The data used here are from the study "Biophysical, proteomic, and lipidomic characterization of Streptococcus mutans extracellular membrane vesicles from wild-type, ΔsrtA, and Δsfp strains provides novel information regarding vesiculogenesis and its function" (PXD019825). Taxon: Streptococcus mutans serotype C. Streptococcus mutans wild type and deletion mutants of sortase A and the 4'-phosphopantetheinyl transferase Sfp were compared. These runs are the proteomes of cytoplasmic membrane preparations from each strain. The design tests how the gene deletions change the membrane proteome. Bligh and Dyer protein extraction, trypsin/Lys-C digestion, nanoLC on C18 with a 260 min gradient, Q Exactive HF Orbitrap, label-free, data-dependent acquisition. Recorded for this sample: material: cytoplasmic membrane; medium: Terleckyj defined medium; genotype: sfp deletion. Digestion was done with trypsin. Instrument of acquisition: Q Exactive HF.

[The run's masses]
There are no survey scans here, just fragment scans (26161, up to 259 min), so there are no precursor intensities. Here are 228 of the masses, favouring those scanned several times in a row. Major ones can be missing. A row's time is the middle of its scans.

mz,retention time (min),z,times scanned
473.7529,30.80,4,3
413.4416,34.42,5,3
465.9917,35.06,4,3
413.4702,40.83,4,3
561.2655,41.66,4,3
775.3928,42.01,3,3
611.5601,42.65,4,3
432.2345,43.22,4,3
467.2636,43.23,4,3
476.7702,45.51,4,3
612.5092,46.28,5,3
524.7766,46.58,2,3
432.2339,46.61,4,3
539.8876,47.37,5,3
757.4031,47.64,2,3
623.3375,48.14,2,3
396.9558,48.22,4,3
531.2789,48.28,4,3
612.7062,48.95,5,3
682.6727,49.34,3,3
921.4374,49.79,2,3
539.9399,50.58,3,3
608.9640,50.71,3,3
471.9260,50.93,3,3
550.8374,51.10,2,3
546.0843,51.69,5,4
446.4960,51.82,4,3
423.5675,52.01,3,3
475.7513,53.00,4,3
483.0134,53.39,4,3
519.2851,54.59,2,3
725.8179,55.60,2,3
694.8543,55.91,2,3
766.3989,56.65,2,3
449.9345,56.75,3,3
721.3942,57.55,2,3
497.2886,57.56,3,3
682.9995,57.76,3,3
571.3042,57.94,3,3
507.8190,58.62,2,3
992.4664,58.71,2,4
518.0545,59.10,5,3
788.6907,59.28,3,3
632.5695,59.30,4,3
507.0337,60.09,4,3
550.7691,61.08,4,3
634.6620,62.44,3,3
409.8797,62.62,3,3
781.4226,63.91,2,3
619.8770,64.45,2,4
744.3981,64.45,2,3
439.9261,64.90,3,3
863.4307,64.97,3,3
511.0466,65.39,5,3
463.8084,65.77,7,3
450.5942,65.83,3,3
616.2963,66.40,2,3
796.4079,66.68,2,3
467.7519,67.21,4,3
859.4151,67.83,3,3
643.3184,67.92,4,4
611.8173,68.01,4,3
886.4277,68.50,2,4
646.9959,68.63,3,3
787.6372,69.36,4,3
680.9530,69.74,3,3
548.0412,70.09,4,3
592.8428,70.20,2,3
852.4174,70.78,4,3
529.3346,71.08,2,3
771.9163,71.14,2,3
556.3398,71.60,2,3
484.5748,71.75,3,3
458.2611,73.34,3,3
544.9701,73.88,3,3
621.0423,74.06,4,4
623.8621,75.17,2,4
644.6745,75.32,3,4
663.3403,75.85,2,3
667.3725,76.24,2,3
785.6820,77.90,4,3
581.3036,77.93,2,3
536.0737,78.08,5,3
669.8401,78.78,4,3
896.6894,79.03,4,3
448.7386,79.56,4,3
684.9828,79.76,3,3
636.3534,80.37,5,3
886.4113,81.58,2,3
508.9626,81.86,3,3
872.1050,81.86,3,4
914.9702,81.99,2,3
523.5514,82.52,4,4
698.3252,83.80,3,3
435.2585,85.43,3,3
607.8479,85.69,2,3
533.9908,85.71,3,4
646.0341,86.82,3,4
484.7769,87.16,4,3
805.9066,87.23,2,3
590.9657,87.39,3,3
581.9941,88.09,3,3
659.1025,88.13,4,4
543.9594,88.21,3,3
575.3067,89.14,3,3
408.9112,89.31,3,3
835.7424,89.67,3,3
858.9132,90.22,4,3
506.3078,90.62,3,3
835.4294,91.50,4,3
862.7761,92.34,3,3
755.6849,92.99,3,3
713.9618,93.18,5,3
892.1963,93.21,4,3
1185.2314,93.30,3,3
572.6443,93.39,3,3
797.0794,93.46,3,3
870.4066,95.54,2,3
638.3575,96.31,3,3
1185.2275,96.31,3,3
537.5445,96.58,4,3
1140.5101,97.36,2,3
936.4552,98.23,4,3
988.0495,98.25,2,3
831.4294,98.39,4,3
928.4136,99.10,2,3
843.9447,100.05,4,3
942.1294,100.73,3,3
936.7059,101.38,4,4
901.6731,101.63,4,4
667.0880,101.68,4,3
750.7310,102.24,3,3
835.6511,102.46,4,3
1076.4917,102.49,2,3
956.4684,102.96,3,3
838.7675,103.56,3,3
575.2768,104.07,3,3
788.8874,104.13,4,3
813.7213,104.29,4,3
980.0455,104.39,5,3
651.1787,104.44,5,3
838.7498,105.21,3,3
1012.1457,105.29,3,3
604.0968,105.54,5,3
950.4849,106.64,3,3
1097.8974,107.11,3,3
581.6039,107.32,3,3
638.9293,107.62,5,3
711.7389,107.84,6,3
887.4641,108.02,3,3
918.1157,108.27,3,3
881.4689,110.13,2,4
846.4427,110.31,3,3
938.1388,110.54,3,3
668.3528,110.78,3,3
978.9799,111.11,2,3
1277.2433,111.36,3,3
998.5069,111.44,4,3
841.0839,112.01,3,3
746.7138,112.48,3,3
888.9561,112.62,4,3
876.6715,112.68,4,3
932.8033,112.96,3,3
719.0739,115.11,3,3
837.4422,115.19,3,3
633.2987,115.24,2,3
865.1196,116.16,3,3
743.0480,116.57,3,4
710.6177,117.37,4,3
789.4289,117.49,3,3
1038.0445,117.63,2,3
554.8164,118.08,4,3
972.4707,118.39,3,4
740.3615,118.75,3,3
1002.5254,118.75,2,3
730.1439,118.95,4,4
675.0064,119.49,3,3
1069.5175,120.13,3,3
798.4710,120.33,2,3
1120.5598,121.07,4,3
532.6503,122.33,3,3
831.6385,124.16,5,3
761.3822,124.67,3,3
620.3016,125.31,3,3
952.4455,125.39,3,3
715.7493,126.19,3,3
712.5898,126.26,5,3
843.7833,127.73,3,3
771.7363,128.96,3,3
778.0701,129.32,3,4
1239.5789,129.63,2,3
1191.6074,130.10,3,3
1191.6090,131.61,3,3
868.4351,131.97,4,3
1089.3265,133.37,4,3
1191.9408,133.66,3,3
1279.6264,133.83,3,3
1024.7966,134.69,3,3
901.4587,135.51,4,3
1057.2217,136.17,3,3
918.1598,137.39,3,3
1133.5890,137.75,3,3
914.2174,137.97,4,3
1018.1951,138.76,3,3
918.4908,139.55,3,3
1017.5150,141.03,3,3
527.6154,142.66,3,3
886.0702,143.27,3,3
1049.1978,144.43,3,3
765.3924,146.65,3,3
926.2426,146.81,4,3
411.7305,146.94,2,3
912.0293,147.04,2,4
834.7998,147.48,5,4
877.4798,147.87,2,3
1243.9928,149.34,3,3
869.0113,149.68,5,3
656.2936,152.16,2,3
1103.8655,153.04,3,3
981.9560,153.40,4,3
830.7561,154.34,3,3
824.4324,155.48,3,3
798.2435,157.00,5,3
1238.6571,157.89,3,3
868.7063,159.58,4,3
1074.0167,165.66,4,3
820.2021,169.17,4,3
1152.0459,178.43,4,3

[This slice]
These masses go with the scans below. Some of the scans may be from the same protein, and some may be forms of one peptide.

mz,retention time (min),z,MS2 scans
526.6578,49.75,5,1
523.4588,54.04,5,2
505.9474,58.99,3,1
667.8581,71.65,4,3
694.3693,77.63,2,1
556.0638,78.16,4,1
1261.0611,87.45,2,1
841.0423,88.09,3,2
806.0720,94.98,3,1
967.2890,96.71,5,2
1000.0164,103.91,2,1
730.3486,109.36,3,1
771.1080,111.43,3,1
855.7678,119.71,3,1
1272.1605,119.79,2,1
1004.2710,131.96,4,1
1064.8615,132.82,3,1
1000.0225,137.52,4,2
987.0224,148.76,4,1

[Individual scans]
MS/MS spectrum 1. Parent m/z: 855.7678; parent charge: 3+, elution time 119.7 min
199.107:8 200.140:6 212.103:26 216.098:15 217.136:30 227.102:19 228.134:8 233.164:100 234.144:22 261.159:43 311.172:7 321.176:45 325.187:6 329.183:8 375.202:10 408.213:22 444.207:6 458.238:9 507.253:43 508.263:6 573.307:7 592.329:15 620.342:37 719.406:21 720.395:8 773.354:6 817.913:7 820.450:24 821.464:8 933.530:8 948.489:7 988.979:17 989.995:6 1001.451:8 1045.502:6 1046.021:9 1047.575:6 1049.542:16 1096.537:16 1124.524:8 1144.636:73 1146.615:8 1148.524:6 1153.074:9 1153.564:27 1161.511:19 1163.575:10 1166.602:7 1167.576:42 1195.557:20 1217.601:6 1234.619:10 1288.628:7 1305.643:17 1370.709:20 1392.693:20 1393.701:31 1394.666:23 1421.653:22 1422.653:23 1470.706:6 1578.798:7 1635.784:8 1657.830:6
Putative IDs:
1) FLNTLDNIGNAPEPNLTVLWSSK, carrying a sodium ion in place of a proton (+21.982 Da) at an undetermined site (0.90)
Identified fragments: int. PE-CO = 199.107; int. LN-CO = 200.140; int. PN = 212.103; int. NT = 216.098; int. PE = 227.102; int. LN = 228.134; a2 = 233.164; y2 = 234.144; b2 = 261.159; int. LNT-H2O = 311.172; y3 = 321.176; int. PNL = 325.187; int. LNT = 329.183; b3 = 375.202; b4-H2O = 458.238; y4 = 507.253; y5 = 620.342; y6 = 719.406; y7 = 820.450; y8 = 933.530; y18++ = 988.979; y9 = 1047.575; a10 = 1096.537; b10 = 1124.524; y10 = 1144.636; y21++ = 1153.074; a11 = 1167.576; b11 = 1195.557; y12 = 1370.709; b13 = 1421.653; b13 isotope = 1422.653

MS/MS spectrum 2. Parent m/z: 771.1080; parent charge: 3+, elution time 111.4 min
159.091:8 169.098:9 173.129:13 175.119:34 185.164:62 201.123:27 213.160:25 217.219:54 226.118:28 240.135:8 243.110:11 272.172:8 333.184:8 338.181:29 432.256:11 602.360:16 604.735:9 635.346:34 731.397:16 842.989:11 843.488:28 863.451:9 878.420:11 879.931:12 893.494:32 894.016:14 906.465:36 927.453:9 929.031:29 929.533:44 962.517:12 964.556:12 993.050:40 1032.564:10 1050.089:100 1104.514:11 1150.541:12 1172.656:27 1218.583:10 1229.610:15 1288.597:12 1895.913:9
Putative IDs:
1) VINGAATSLGRVPIVLDIFAER (0.90)
Identified fragments: int. SL-CO = 173.129; y1 = 175.119; a2 = 185.164; int. SL = 201.123; b2 = 213.160; int. NGA = 243.110; y5 = 635.346; y15++ = 842.989; y7 = 863.451; y17++ = 929.031; y17++ isotope = 929.533; y8 = 962.517; y18++ = 964.556; y19++ = 993.050; y20++ = 1050.089; y10 = 1172.656

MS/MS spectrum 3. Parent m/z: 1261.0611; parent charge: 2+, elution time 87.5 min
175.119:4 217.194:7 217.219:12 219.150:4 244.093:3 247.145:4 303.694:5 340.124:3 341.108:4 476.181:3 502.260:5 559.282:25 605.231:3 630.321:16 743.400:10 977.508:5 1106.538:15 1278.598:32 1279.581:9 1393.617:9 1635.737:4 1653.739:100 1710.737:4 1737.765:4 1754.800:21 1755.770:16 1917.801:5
Putative IDs:
1) FVQDNYTPYDGDESFLAGPTER (0.99)
Identified fragments: y1 = 175.119; a2 = 219.150; int. QD = 244.093; b2 = 247.145; y4 = 502.260; y5 = 559.282; y6 = 630.321; y7 = 743.400; y9 = 977.508; y10 = 1106.538; y12 = 1278.598; y13 = 1393.617; y15-H2O = 1635.737; y15 = 1653.739; y16-NH3 = 1737.765; y16 = 1754.800

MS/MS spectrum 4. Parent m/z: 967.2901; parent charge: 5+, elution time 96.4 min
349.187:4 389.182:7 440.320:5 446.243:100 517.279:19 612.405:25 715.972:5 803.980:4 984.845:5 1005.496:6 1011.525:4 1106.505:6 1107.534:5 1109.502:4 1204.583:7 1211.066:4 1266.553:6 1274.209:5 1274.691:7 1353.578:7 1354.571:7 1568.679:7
Putative IDs: none found

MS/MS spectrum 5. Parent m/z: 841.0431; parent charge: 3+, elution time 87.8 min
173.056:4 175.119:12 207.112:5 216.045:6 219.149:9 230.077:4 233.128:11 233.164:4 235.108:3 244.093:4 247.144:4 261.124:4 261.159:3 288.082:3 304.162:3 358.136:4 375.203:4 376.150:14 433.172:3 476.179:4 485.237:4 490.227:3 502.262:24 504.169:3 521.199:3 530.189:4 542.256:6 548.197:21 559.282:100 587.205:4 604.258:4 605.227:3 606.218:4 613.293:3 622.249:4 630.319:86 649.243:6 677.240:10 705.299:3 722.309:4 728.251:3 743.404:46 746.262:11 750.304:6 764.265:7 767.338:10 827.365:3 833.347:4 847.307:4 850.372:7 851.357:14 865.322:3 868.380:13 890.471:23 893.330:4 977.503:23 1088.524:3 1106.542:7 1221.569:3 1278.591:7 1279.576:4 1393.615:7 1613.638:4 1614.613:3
The same neutral mass as scan 3, in a different charge state and at about the same time. Shared peaks include that scan's y4, y5, y6, y7, y9, y10, y12 and y13.
Putative IDs:
1) FVQDNYTPYDGDESFLAGPTER (0.99)
Identified fragments: int. DG = 173.056; y1 = 175.119; int. SF-CO = 207.112; a2 = 219.149; int. DN = 230.077; int. PY-CO = 233.128; int. FL-CO = 233.164; int. SF = 235.108; int. QD = 244.093; b2 = 247.144; int. PY = 261.124; int. FL = 261.159; int. DGD = 288.082; y2 = 304.162; int. QDN = 358.136; b3 = 375.203; int. PYD = 376.150; int. PYDG = 433.172; y4-NH3 = 485.237; b4 = 490.227; y4 = 502.262; int. QDNY = 521.199; y5-NH3 = 542.256; int. PYDGD = 548.197; y5 = 559.282; y6-NH3 = 613.293; y6 = 630.319; int. PYDGDE = 677.240; y7 = 743.404; b6-NH3 = 750.304; b6 = 767.338; y15++ = 827.365; b7-H2O = 850.372; b7-NH3 = 851.357; b7 = 868.380; y8 = 890.471; y9 = 977.503; y10-H2O = 1088.524; y10 = 1106.542; y11 = 1221.569; y12 = 1278.591; y13 = 1393.615; b14-H2O = 1613.638; b14-NH3 = 1614.613

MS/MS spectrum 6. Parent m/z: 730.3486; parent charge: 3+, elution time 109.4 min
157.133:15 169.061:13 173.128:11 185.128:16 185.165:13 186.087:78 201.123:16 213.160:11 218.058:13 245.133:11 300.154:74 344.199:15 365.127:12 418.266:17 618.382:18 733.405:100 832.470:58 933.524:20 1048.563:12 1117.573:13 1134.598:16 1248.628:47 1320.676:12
Putative IDs:
1) ANMGFGIC[Carbamidomethyl]GFSNTVDSLSAIK (0.90)
Identified fragments: int. AI-CO = 157.133; b2-NH3 = 169.061; int. AI = 185.128; b2 = 186.087; y4-NH3++ = 201.123; int. C[Carbamidomethyl]G = 218.058; int. C[Carbamidomethyl]GF = 365.127; y4 = 418.266; y6 = 618.382; y7 = 733.405; y8 = 832.470; y9 = 933.524; y11-NH3 = 1117.573; y11 = 1134.598; y13-H2O = 1320.676

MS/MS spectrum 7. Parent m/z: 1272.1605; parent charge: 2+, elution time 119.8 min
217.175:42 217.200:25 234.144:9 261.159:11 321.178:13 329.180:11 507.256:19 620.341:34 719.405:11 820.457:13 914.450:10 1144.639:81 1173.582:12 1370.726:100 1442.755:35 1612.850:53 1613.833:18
Against scan 1, the neutral mass is about 21.98 Da lighter. Recurring here: that scan's y2, y3, y4, y5, y6, y7, y10 and y12. Shifted by that mass: scan 1's b11 to 1173.582.
Putative IDs:
1) FLNTLDNIGNAPEPNLTVLWSSK (0.90)
Identified fragments: y2 = 234.144; b2 = 261.159; y3 = 321.178; int. LNT = 329.180; y4 = 507.256; y5 = 620.341; y6 = 719.405; y7 = 820.457; b8-NH3 = 914.450; y10 = 1144.639; b11 = 1173.582; y12 = 1370.726; y15 = 1612.850

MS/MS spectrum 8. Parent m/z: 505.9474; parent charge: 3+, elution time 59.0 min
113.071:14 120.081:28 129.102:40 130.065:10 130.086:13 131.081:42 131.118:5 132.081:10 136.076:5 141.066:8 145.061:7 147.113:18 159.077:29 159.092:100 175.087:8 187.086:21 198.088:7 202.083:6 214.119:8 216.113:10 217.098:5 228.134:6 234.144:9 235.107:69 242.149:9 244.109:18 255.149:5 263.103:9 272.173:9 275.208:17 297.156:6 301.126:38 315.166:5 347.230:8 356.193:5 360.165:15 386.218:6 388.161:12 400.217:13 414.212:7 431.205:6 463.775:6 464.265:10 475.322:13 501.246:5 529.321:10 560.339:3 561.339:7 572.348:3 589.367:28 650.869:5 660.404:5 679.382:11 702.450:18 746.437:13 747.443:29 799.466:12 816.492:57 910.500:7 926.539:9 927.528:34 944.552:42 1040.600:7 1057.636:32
Putative IDs:
1) ASGGWLQNLNSLKK (0.99)
Identified fragments: y1-H2O = 129.102; y1-NH3 = 130.086; a2 = 131.081; b2-H2O = 141.066; int. SG = 145.061; y1 = 147.113; b2 = 159.077; immonium W = 159.092; b3-H2O = 198.088; int. NS = 202.083; int. GW-CO = 216.113; int. NL = 228.134; int. LQ = 242.149; int. GW = 244.109; y2 = 275.208; int. LNS-H2O = 297.156; int. LNS = 315.166; int. LQN = 356.193; int. SGGW = 388.161; int. GGWL = 414.212; y8-H2O++ = 463.775; y8-NH3++ = 464.265; y4 = 475.322; y9++ = 529.321; y5 = 589.367; y11++ = 650.869; y12++ = 679.382; y6 = 702.450; y7-NH3 = 799.466; y7 = 816.492; y8-H2O = 926.539; y8-NH3 = 927.528; y8 = 944.552; y9-NH3 = 1040.600; y9 = 1057.636

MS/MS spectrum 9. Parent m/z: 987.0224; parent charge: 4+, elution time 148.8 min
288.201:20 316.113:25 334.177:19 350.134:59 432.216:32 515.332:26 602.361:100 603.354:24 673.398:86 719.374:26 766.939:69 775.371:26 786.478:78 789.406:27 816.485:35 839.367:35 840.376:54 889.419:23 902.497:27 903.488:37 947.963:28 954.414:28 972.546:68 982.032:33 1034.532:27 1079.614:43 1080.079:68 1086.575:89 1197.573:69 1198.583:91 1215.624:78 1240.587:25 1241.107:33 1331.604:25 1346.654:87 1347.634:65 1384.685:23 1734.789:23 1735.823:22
Putative IDs:
1) DKLGSPLARPIVDGLVSDQLTYFLMENGELASNLIR (0.90)
Identified fragments: y2 = 288.201; y4 = 515.332; y5 = 602.361; y6 = 673.398; b15++ = 766.939; y7 = 786.478; b16++ = 816.485; y9 = 972.546; b21-H2O++ = 1079.614; b21-NH3++ = 1080.079; y10 = 1086.575; y11-NH3 = 1198.583; y11 = 1215.624; y12 = 1346.654

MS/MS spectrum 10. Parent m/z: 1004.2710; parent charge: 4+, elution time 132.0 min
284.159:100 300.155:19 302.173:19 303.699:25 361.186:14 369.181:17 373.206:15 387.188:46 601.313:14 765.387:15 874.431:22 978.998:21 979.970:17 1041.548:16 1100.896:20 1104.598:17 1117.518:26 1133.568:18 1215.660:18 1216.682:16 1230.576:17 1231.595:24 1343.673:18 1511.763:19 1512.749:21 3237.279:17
Putative IDs:
1) ITSIADIPAGYIDKENELIFGIQNDELFKLNFM[Oxidation]PK at M+1 (0.55)
2) ITSIADIPAGYIDKEN[Deamidated]ELIFGIQNDELFKLNFM[Oxidation]PK (0.05)
3) none of these (0.40)
Either deamidation, or the instrument picked a heavier isotope.
Identified fragments, taking the likeliest candidate: b3-H2O = 284.159; int. IAD = 300.155; b3 = 302.173; int. TSIA = 373.206; int. SIAD = 387.188; b6 = 601.313; y6 = 765.387; y16++ = 978.998; b12 = 1215.660; y12 = 1511.763

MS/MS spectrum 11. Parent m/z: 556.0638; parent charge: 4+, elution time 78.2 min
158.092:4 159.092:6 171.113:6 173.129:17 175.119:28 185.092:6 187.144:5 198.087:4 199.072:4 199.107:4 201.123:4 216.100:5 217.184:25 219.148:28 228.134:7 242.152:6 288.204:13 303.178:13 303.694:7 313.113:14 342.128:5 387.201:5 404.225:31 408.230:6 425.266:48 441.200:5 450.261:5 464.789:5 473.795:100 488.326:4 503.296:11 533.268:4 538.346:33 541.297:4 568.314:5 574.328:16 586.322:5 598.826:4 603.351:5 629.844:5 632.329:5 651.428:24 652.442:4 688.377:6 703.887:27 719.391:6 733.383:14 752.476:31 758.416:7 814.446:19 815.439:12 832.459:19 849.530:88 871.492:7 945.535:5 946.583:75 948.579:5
Putative IDs: no peptide assigned

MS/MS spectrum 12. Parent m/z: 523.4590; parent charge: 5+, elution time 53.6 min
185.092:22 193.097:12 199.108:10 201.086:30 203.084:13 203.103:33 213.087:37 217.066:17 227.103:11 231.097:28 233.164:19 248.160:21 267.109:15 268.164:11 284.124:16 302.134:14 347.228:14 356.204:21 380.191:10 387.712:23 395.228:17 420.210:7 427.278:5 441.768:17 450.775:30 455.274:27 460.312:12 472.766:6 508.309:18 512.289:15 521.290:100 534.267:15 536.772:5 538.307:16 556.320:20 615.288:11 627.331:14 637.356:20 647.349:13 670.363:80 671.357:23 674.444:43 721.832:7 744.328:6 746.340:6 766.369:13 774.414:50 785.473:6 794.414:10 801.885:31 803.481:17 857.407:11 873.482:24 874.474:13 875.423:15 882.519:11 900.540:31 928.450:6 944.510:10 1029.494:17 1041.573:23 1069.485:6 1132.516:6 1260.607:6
Putative IDs:
1) MAETALKEHGYEPDPAVHEIFTK (0.99)
Identified fragments: b2 = 203.084; y2 = 248.160; int. PAV = 268.164; int. DPA = 284.124; int. AET = 302.134; int. HEI = 380.191; y6++ = 387.712; y3 = 395.228; y8++ = 472.766; y4 = 508.309; y9-H2O++ = 512.289; y9++ = 521.290; int. PAVHE = 534.267; y11++ = 627.331; y5 = 637.356; int. PAVHEI = 647.349; y6 = 774.414; y14++ = 801.885; b8-NH3 = 857.407; y7 = 873.482; y8 = 944.510; y9 = 1041.573
Likely also present: RQAVTNPETILSIK (3+, m/z 523.97): y3 = 347.228; b3 = 356.204; b4 = 455.274; y4 = 460.312; b5 = 556.320; b6 = 670.363; y6 = 674.444; y8 = 900.540

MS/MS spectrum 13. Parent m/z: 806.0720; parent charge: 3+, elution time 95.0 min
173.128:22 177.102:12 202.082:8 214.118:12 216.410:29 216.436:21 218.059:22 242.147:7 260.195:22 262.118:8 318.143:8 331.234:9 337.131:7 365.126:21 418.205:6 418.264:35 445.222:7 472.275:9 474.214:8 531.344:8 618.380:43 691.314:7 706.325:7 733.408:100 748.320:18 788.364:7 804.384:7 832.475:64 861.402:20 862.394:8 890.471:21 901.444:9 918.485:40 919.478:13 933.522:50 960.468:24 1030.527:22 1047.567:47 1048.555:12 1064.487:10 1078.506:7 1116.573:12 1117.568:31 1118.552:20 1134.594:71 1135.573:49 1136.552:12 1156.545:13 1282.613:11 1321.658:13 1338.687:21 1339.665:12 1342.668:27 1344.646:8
Relative to scan 6, this peptide measures about 227.17 Da heavier. The peaks in common include scan 6's y4, y6, y7, y8, y9 and y11.
Putative IDs:
1) VKANMGFGIC[Carbamidomethyl]GFSNTVDSLSAIK (0.99)
Identified fragments: int. SN = 202.082; int. C[Carbamidomethyl]G = 218.059; y2 = 260.195; int. GFG = 262.118; y3 = 331.234; int. C[Carbamidomethyl]GF = 365.126; y4 = 418.264; int. KANM = 445.222; y5 = 531.344; y6 = 618.380; y7 = 733.408; y8 = 832.475; b9 = 918.485; y9 = 933.522; y10-NH3 = 1030.527; y10 = 1047.567; b10 = 1078.506; y11-NH3 = 1117.568; y11 = 1134.594; b12 = 1282.613; y13-NH3 = 1321.658; y13 = 1338.687

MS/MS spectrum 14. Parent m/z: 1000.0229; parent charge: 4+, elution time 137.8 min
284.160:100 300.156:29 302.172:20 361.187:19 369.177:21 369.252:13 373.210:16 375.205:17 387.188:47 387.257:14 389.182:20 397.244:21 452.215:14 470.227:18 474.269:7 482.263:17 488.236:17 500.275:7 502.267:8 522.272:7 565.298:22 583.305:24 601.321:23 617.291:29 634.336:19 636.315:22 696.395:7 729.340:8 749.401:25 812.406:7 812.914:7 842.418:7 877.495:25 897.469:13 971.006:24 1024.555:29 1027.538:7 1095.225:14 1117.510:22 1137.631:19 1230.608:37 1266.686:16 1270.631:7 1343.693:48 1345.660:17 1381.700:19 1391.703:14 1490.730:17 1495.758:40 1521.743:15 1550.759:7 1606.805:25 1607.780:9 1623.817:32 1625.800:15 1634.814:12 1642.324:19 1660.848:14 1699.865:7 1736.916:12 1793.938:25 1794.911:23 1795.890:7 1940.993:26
Putative IDs:
1) ITSIADIPAGYIDKENELIFGIQNDELFKLNFMPK (0.99)
Identified fragments: b3-H2O = 284.160; int. IAD = 300.156; b3 = 302.172; int. TSIA = 373.210; y3 = 375.205; int. SIAD = 387.188; int. PAGY = 389.182; b4-H2O = 397.244; int. PAGYI = 502.267; y4 = 522.272; b6-H2O = 583.305; b6 = 601.321; int. PAGYID = 617.291; y5 = 636.315; b7-H2O = 696.395; y6 = 749.401; y13++ = 812.406; y13++ isotope = 812.914; b16-H2O++ = 842.418; y7 = 877.495; y15++ = 897.469; y16++ = 971.006; y8 = 1024.555; y17++ = 1027.538; y28+++ = 1095.225; y9 = 1137.631; y10 = 1266.686; y11 = 1381.700; y23++ = 1391.703; y12 = 1495.758; y13-NH3 = 1606.805; y13 = 1623.817; y28++ = 1642.324; y14 = 1736.916; y15 = 1793.938; y16 = 1940.993

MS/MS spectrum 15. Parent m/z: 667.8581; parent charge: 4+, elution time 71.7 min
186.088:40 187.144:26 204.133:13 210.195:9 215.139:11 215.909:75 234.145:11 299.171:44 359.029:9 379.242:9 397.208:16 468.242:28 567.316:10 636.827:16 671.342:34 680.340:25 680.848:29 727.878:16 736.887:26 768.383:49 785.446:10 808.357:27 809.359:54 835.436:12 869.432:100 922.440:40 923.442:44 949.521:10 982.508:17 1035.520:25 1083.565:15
Putative IDs:
1) HKLYKDSEATVSLLTITSNVAYSK (0.99)
Identified fragments: int. LT-CO = 187.144; int. LT = 215.139; y2 = 234.145; b3 = 379.242; y3 = 397.208; y4 = 468.242; y5 = 567.316; b11++ = 636.827; b12-H2O++ = 671.342; b12++ = 680.340; b12++ isotope = 680.848; b13-H2O++ = 727.878; b13++ = 736.887; y7 = 768.383; b15-NH3++ = 835.436; y8 = 869.432; y9 = 982.508; y10 = 1083.565

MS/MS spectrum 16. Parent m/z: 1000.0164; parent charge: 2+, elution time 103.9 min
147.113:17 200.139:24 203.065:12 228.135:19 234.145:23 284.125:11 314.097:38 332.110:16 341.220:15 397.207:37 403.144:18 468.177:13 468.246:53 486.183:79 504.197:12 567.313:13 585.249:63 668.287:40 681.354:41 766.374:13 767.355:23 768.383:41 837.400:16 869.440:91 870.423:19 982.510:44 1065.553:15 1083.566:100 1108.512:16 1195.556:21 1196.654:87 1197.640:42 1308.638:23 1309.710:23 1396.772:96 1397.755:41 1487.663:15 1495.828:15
Against scan 15, this peptide measures about 669.39 Da lighter. Recurring here: scan 15's y2, y3, y4, y5, y7, y8, y9 and y10.
Putative IDs:
1) DSEATVSLLTITSNVAYSK (0.99)
Identified fragments: y1 = 147.113; b2 = 203.065; y2 = 234.145; b3-H2O = 314.097; b3 = 332.110; y3 = 397.207; b4 = 403.144; y4 = 468.246; b5-H2O = 486.183; b5 = 504.197; y5 = 567.313; b6-H2O = 585.249; y6 = 681.354; y7 = 768.383; y8 = 869.440; y9 = 982.510; y10-H2O = 1065.553; y10 = 1083.566; y11 = 1196.654; y12 = 1309.710; y13 = 1396.772; y14 = 1495.828

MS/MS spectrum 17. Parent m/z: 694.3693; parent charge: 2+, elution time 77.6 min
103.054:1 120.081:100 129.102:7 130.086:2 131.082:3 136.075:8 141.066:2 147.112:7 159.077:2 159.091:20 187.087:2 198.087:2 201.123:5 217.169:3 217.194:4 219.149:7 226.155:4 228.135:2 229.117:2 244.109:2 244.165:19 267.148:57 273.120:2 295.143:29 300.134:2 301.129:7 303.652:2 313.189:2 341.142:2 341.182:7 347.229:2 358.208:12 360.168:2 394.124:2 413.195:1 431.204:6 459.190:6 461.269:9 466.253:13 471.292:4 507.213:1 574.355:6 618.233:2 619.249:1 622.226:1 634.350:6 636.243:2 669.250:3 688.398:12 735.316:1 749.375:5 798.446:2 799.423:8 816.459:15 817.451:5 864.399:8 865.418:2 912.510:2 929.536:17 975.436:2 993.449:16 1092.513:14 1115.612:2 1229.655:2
Compared with scan 8, this peptide measures about 128.10 Da lighter. The peaks in common include scan 8's b2 and y1. Shifted by that mass: scan 8's y4 to 347.229 (y3 here), y5 to 461.269 (y4 here), y6 to 574.355 (y5 here), y7 to 688.398 (y6 here), y8 to 816.459 (y7 here).
Putative IDs:
1) ASGGWLQNLNSLK (0.99)
Identified fragments: y1-H2O = 129.102; y1-NH3 = 130.086; a2 = 131.082; b2-H2O = 141.066; y1 = 147.112; b2 = 159.077; immonium W = 159.091; b3-H2O = 198.087; b4 = 273.120; int. GGW = 301.129; y3 = 347.229; a5 = 431.204; b5 = 459.190; y4 = 461.269; y5 = 574.355; y6 = 688.398; y7-H2O = 798.446; y7-NH3 = 799.423; y7 = 816.459; y8-NH3 = 912.510; y8 = 929.536; y9 = 1115.612; y11 = 1229.655
Likely also present: FFVEDDYLNPK (2+, m/z 693.83): y2 = 244.165; b2 = 295.143; y3 = 358.208; y4 = 471.292; y8 = 993.449; y9 = 1092.513

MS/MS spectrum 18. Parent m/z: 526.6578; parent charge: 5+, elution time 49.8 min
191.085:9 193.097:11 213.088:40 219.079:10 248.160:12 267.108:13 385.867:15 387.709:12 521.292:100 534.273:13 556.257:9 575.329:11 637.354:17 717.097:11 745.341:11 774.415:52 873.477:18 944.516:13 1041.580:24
Relative to scan 12, the neutral mass is about 15.99 Da heavier. The peaks in common include scan 12's y2, y5, y6, y6++, y7, y8, y9 and y9++. Moved by the same mass: that scan's b2 to 219.079.
Putative IDs:
1) M[Oxidation]AETALKEHGYEPDPAVHEIFTK (0.90)
Identified fragments: a2 = 191.085; int. PD = 213.088; b2 = 219.079; y2 = 248.160; int. EH = 267.108; y6++ = 387.709; y9++ = 521.292; y5 = 637.354; y6 = 774.415; y7 = 873.477; y8 = 944.516; y9 = 1041.580

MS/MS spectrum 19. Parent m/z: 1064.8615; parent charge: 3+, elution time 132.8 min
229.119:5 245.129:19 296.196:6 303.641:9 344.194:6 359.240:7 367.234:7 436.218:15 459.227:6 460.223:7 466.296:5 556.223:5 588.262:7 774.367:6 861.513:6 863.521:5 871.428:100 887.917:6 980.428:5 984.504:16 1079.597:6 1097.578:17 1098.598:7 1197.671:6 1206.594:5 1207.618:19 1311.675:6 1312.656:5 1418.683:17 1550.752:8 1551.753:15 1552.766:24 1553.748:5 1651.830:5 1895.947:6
Putative IDs: unknown

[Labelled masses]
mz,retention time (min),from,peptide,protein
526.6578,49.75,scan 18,M[Oxidation]AETALKEHGYEPDPAVHEIFTK,pfl
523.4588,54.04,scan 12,MAETALKEHGYEPDPAVHEIFTK,pfl
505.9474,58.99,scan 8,ASGGWLQNLNSLKK,pfl
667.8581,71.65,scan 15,HKLYKDSEATVSLLTITSNVAYSK,pfl
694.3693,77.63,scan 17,ASGGWLQNLNSLK,pfl
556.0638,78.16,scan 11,no label,-
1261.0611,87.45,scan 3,FVQDNYTPYDGDESFLAGPTER,pfl
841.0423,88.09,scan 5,FVQDNYTPYDGDESFLAGPTER,pfl
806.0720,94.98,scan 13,VKANMGFGIC[Carbamidomethyl]GFSNTVDSLSAIK,pfl
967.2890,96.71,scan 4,no label,-
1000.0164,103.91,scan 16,DSEATVSLLTITSNVAYSK,pfl
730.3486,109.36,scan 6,ANMGFGIC[Carbamidomethyl]GFSNTVDSLSAIK,pfl
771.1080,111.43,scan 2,VINGAATSLGRVPIVLDIFAER,pfl
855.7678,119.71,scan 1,"FLNTLDNIGNAPEPNLTVLWSSK, carrying a sodium ion in place of a proton (+21.982 Da) at an undetermined site",pfl
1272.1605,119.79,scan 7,FLNTLDNIGNAPEPNLTVLWSSK,pfl
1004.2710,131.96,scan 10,ITSIADIPAGYIDKENELIFGIQNDELFKLNFM[Oxidation]PK at M+1 (uncertain),"pfl, if the peptide is right"
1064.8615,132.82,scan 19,no label,-
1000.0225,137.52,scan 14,ITSIADIPAGYIDKENELIFGIQNDELFKLNFMPK,pfl
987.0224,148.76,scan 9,DKLGSPLARPIVDGLVSDQLTYFLMENGELASNLIR,parE

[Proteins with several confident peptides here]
- Scans 1, 2, 3, 5, 6, 7, 8, 12, 13, 14, 15, 16, 17 and 18: 11 peptides of Formate acetyltransferase (pfl, Q59934). These scans cover residues 32-53, 79-113, 118-140, 263-284, 351-373, 518-540, 591-614 and 651-664 of its 775 residues. Scan 10 may belong here too.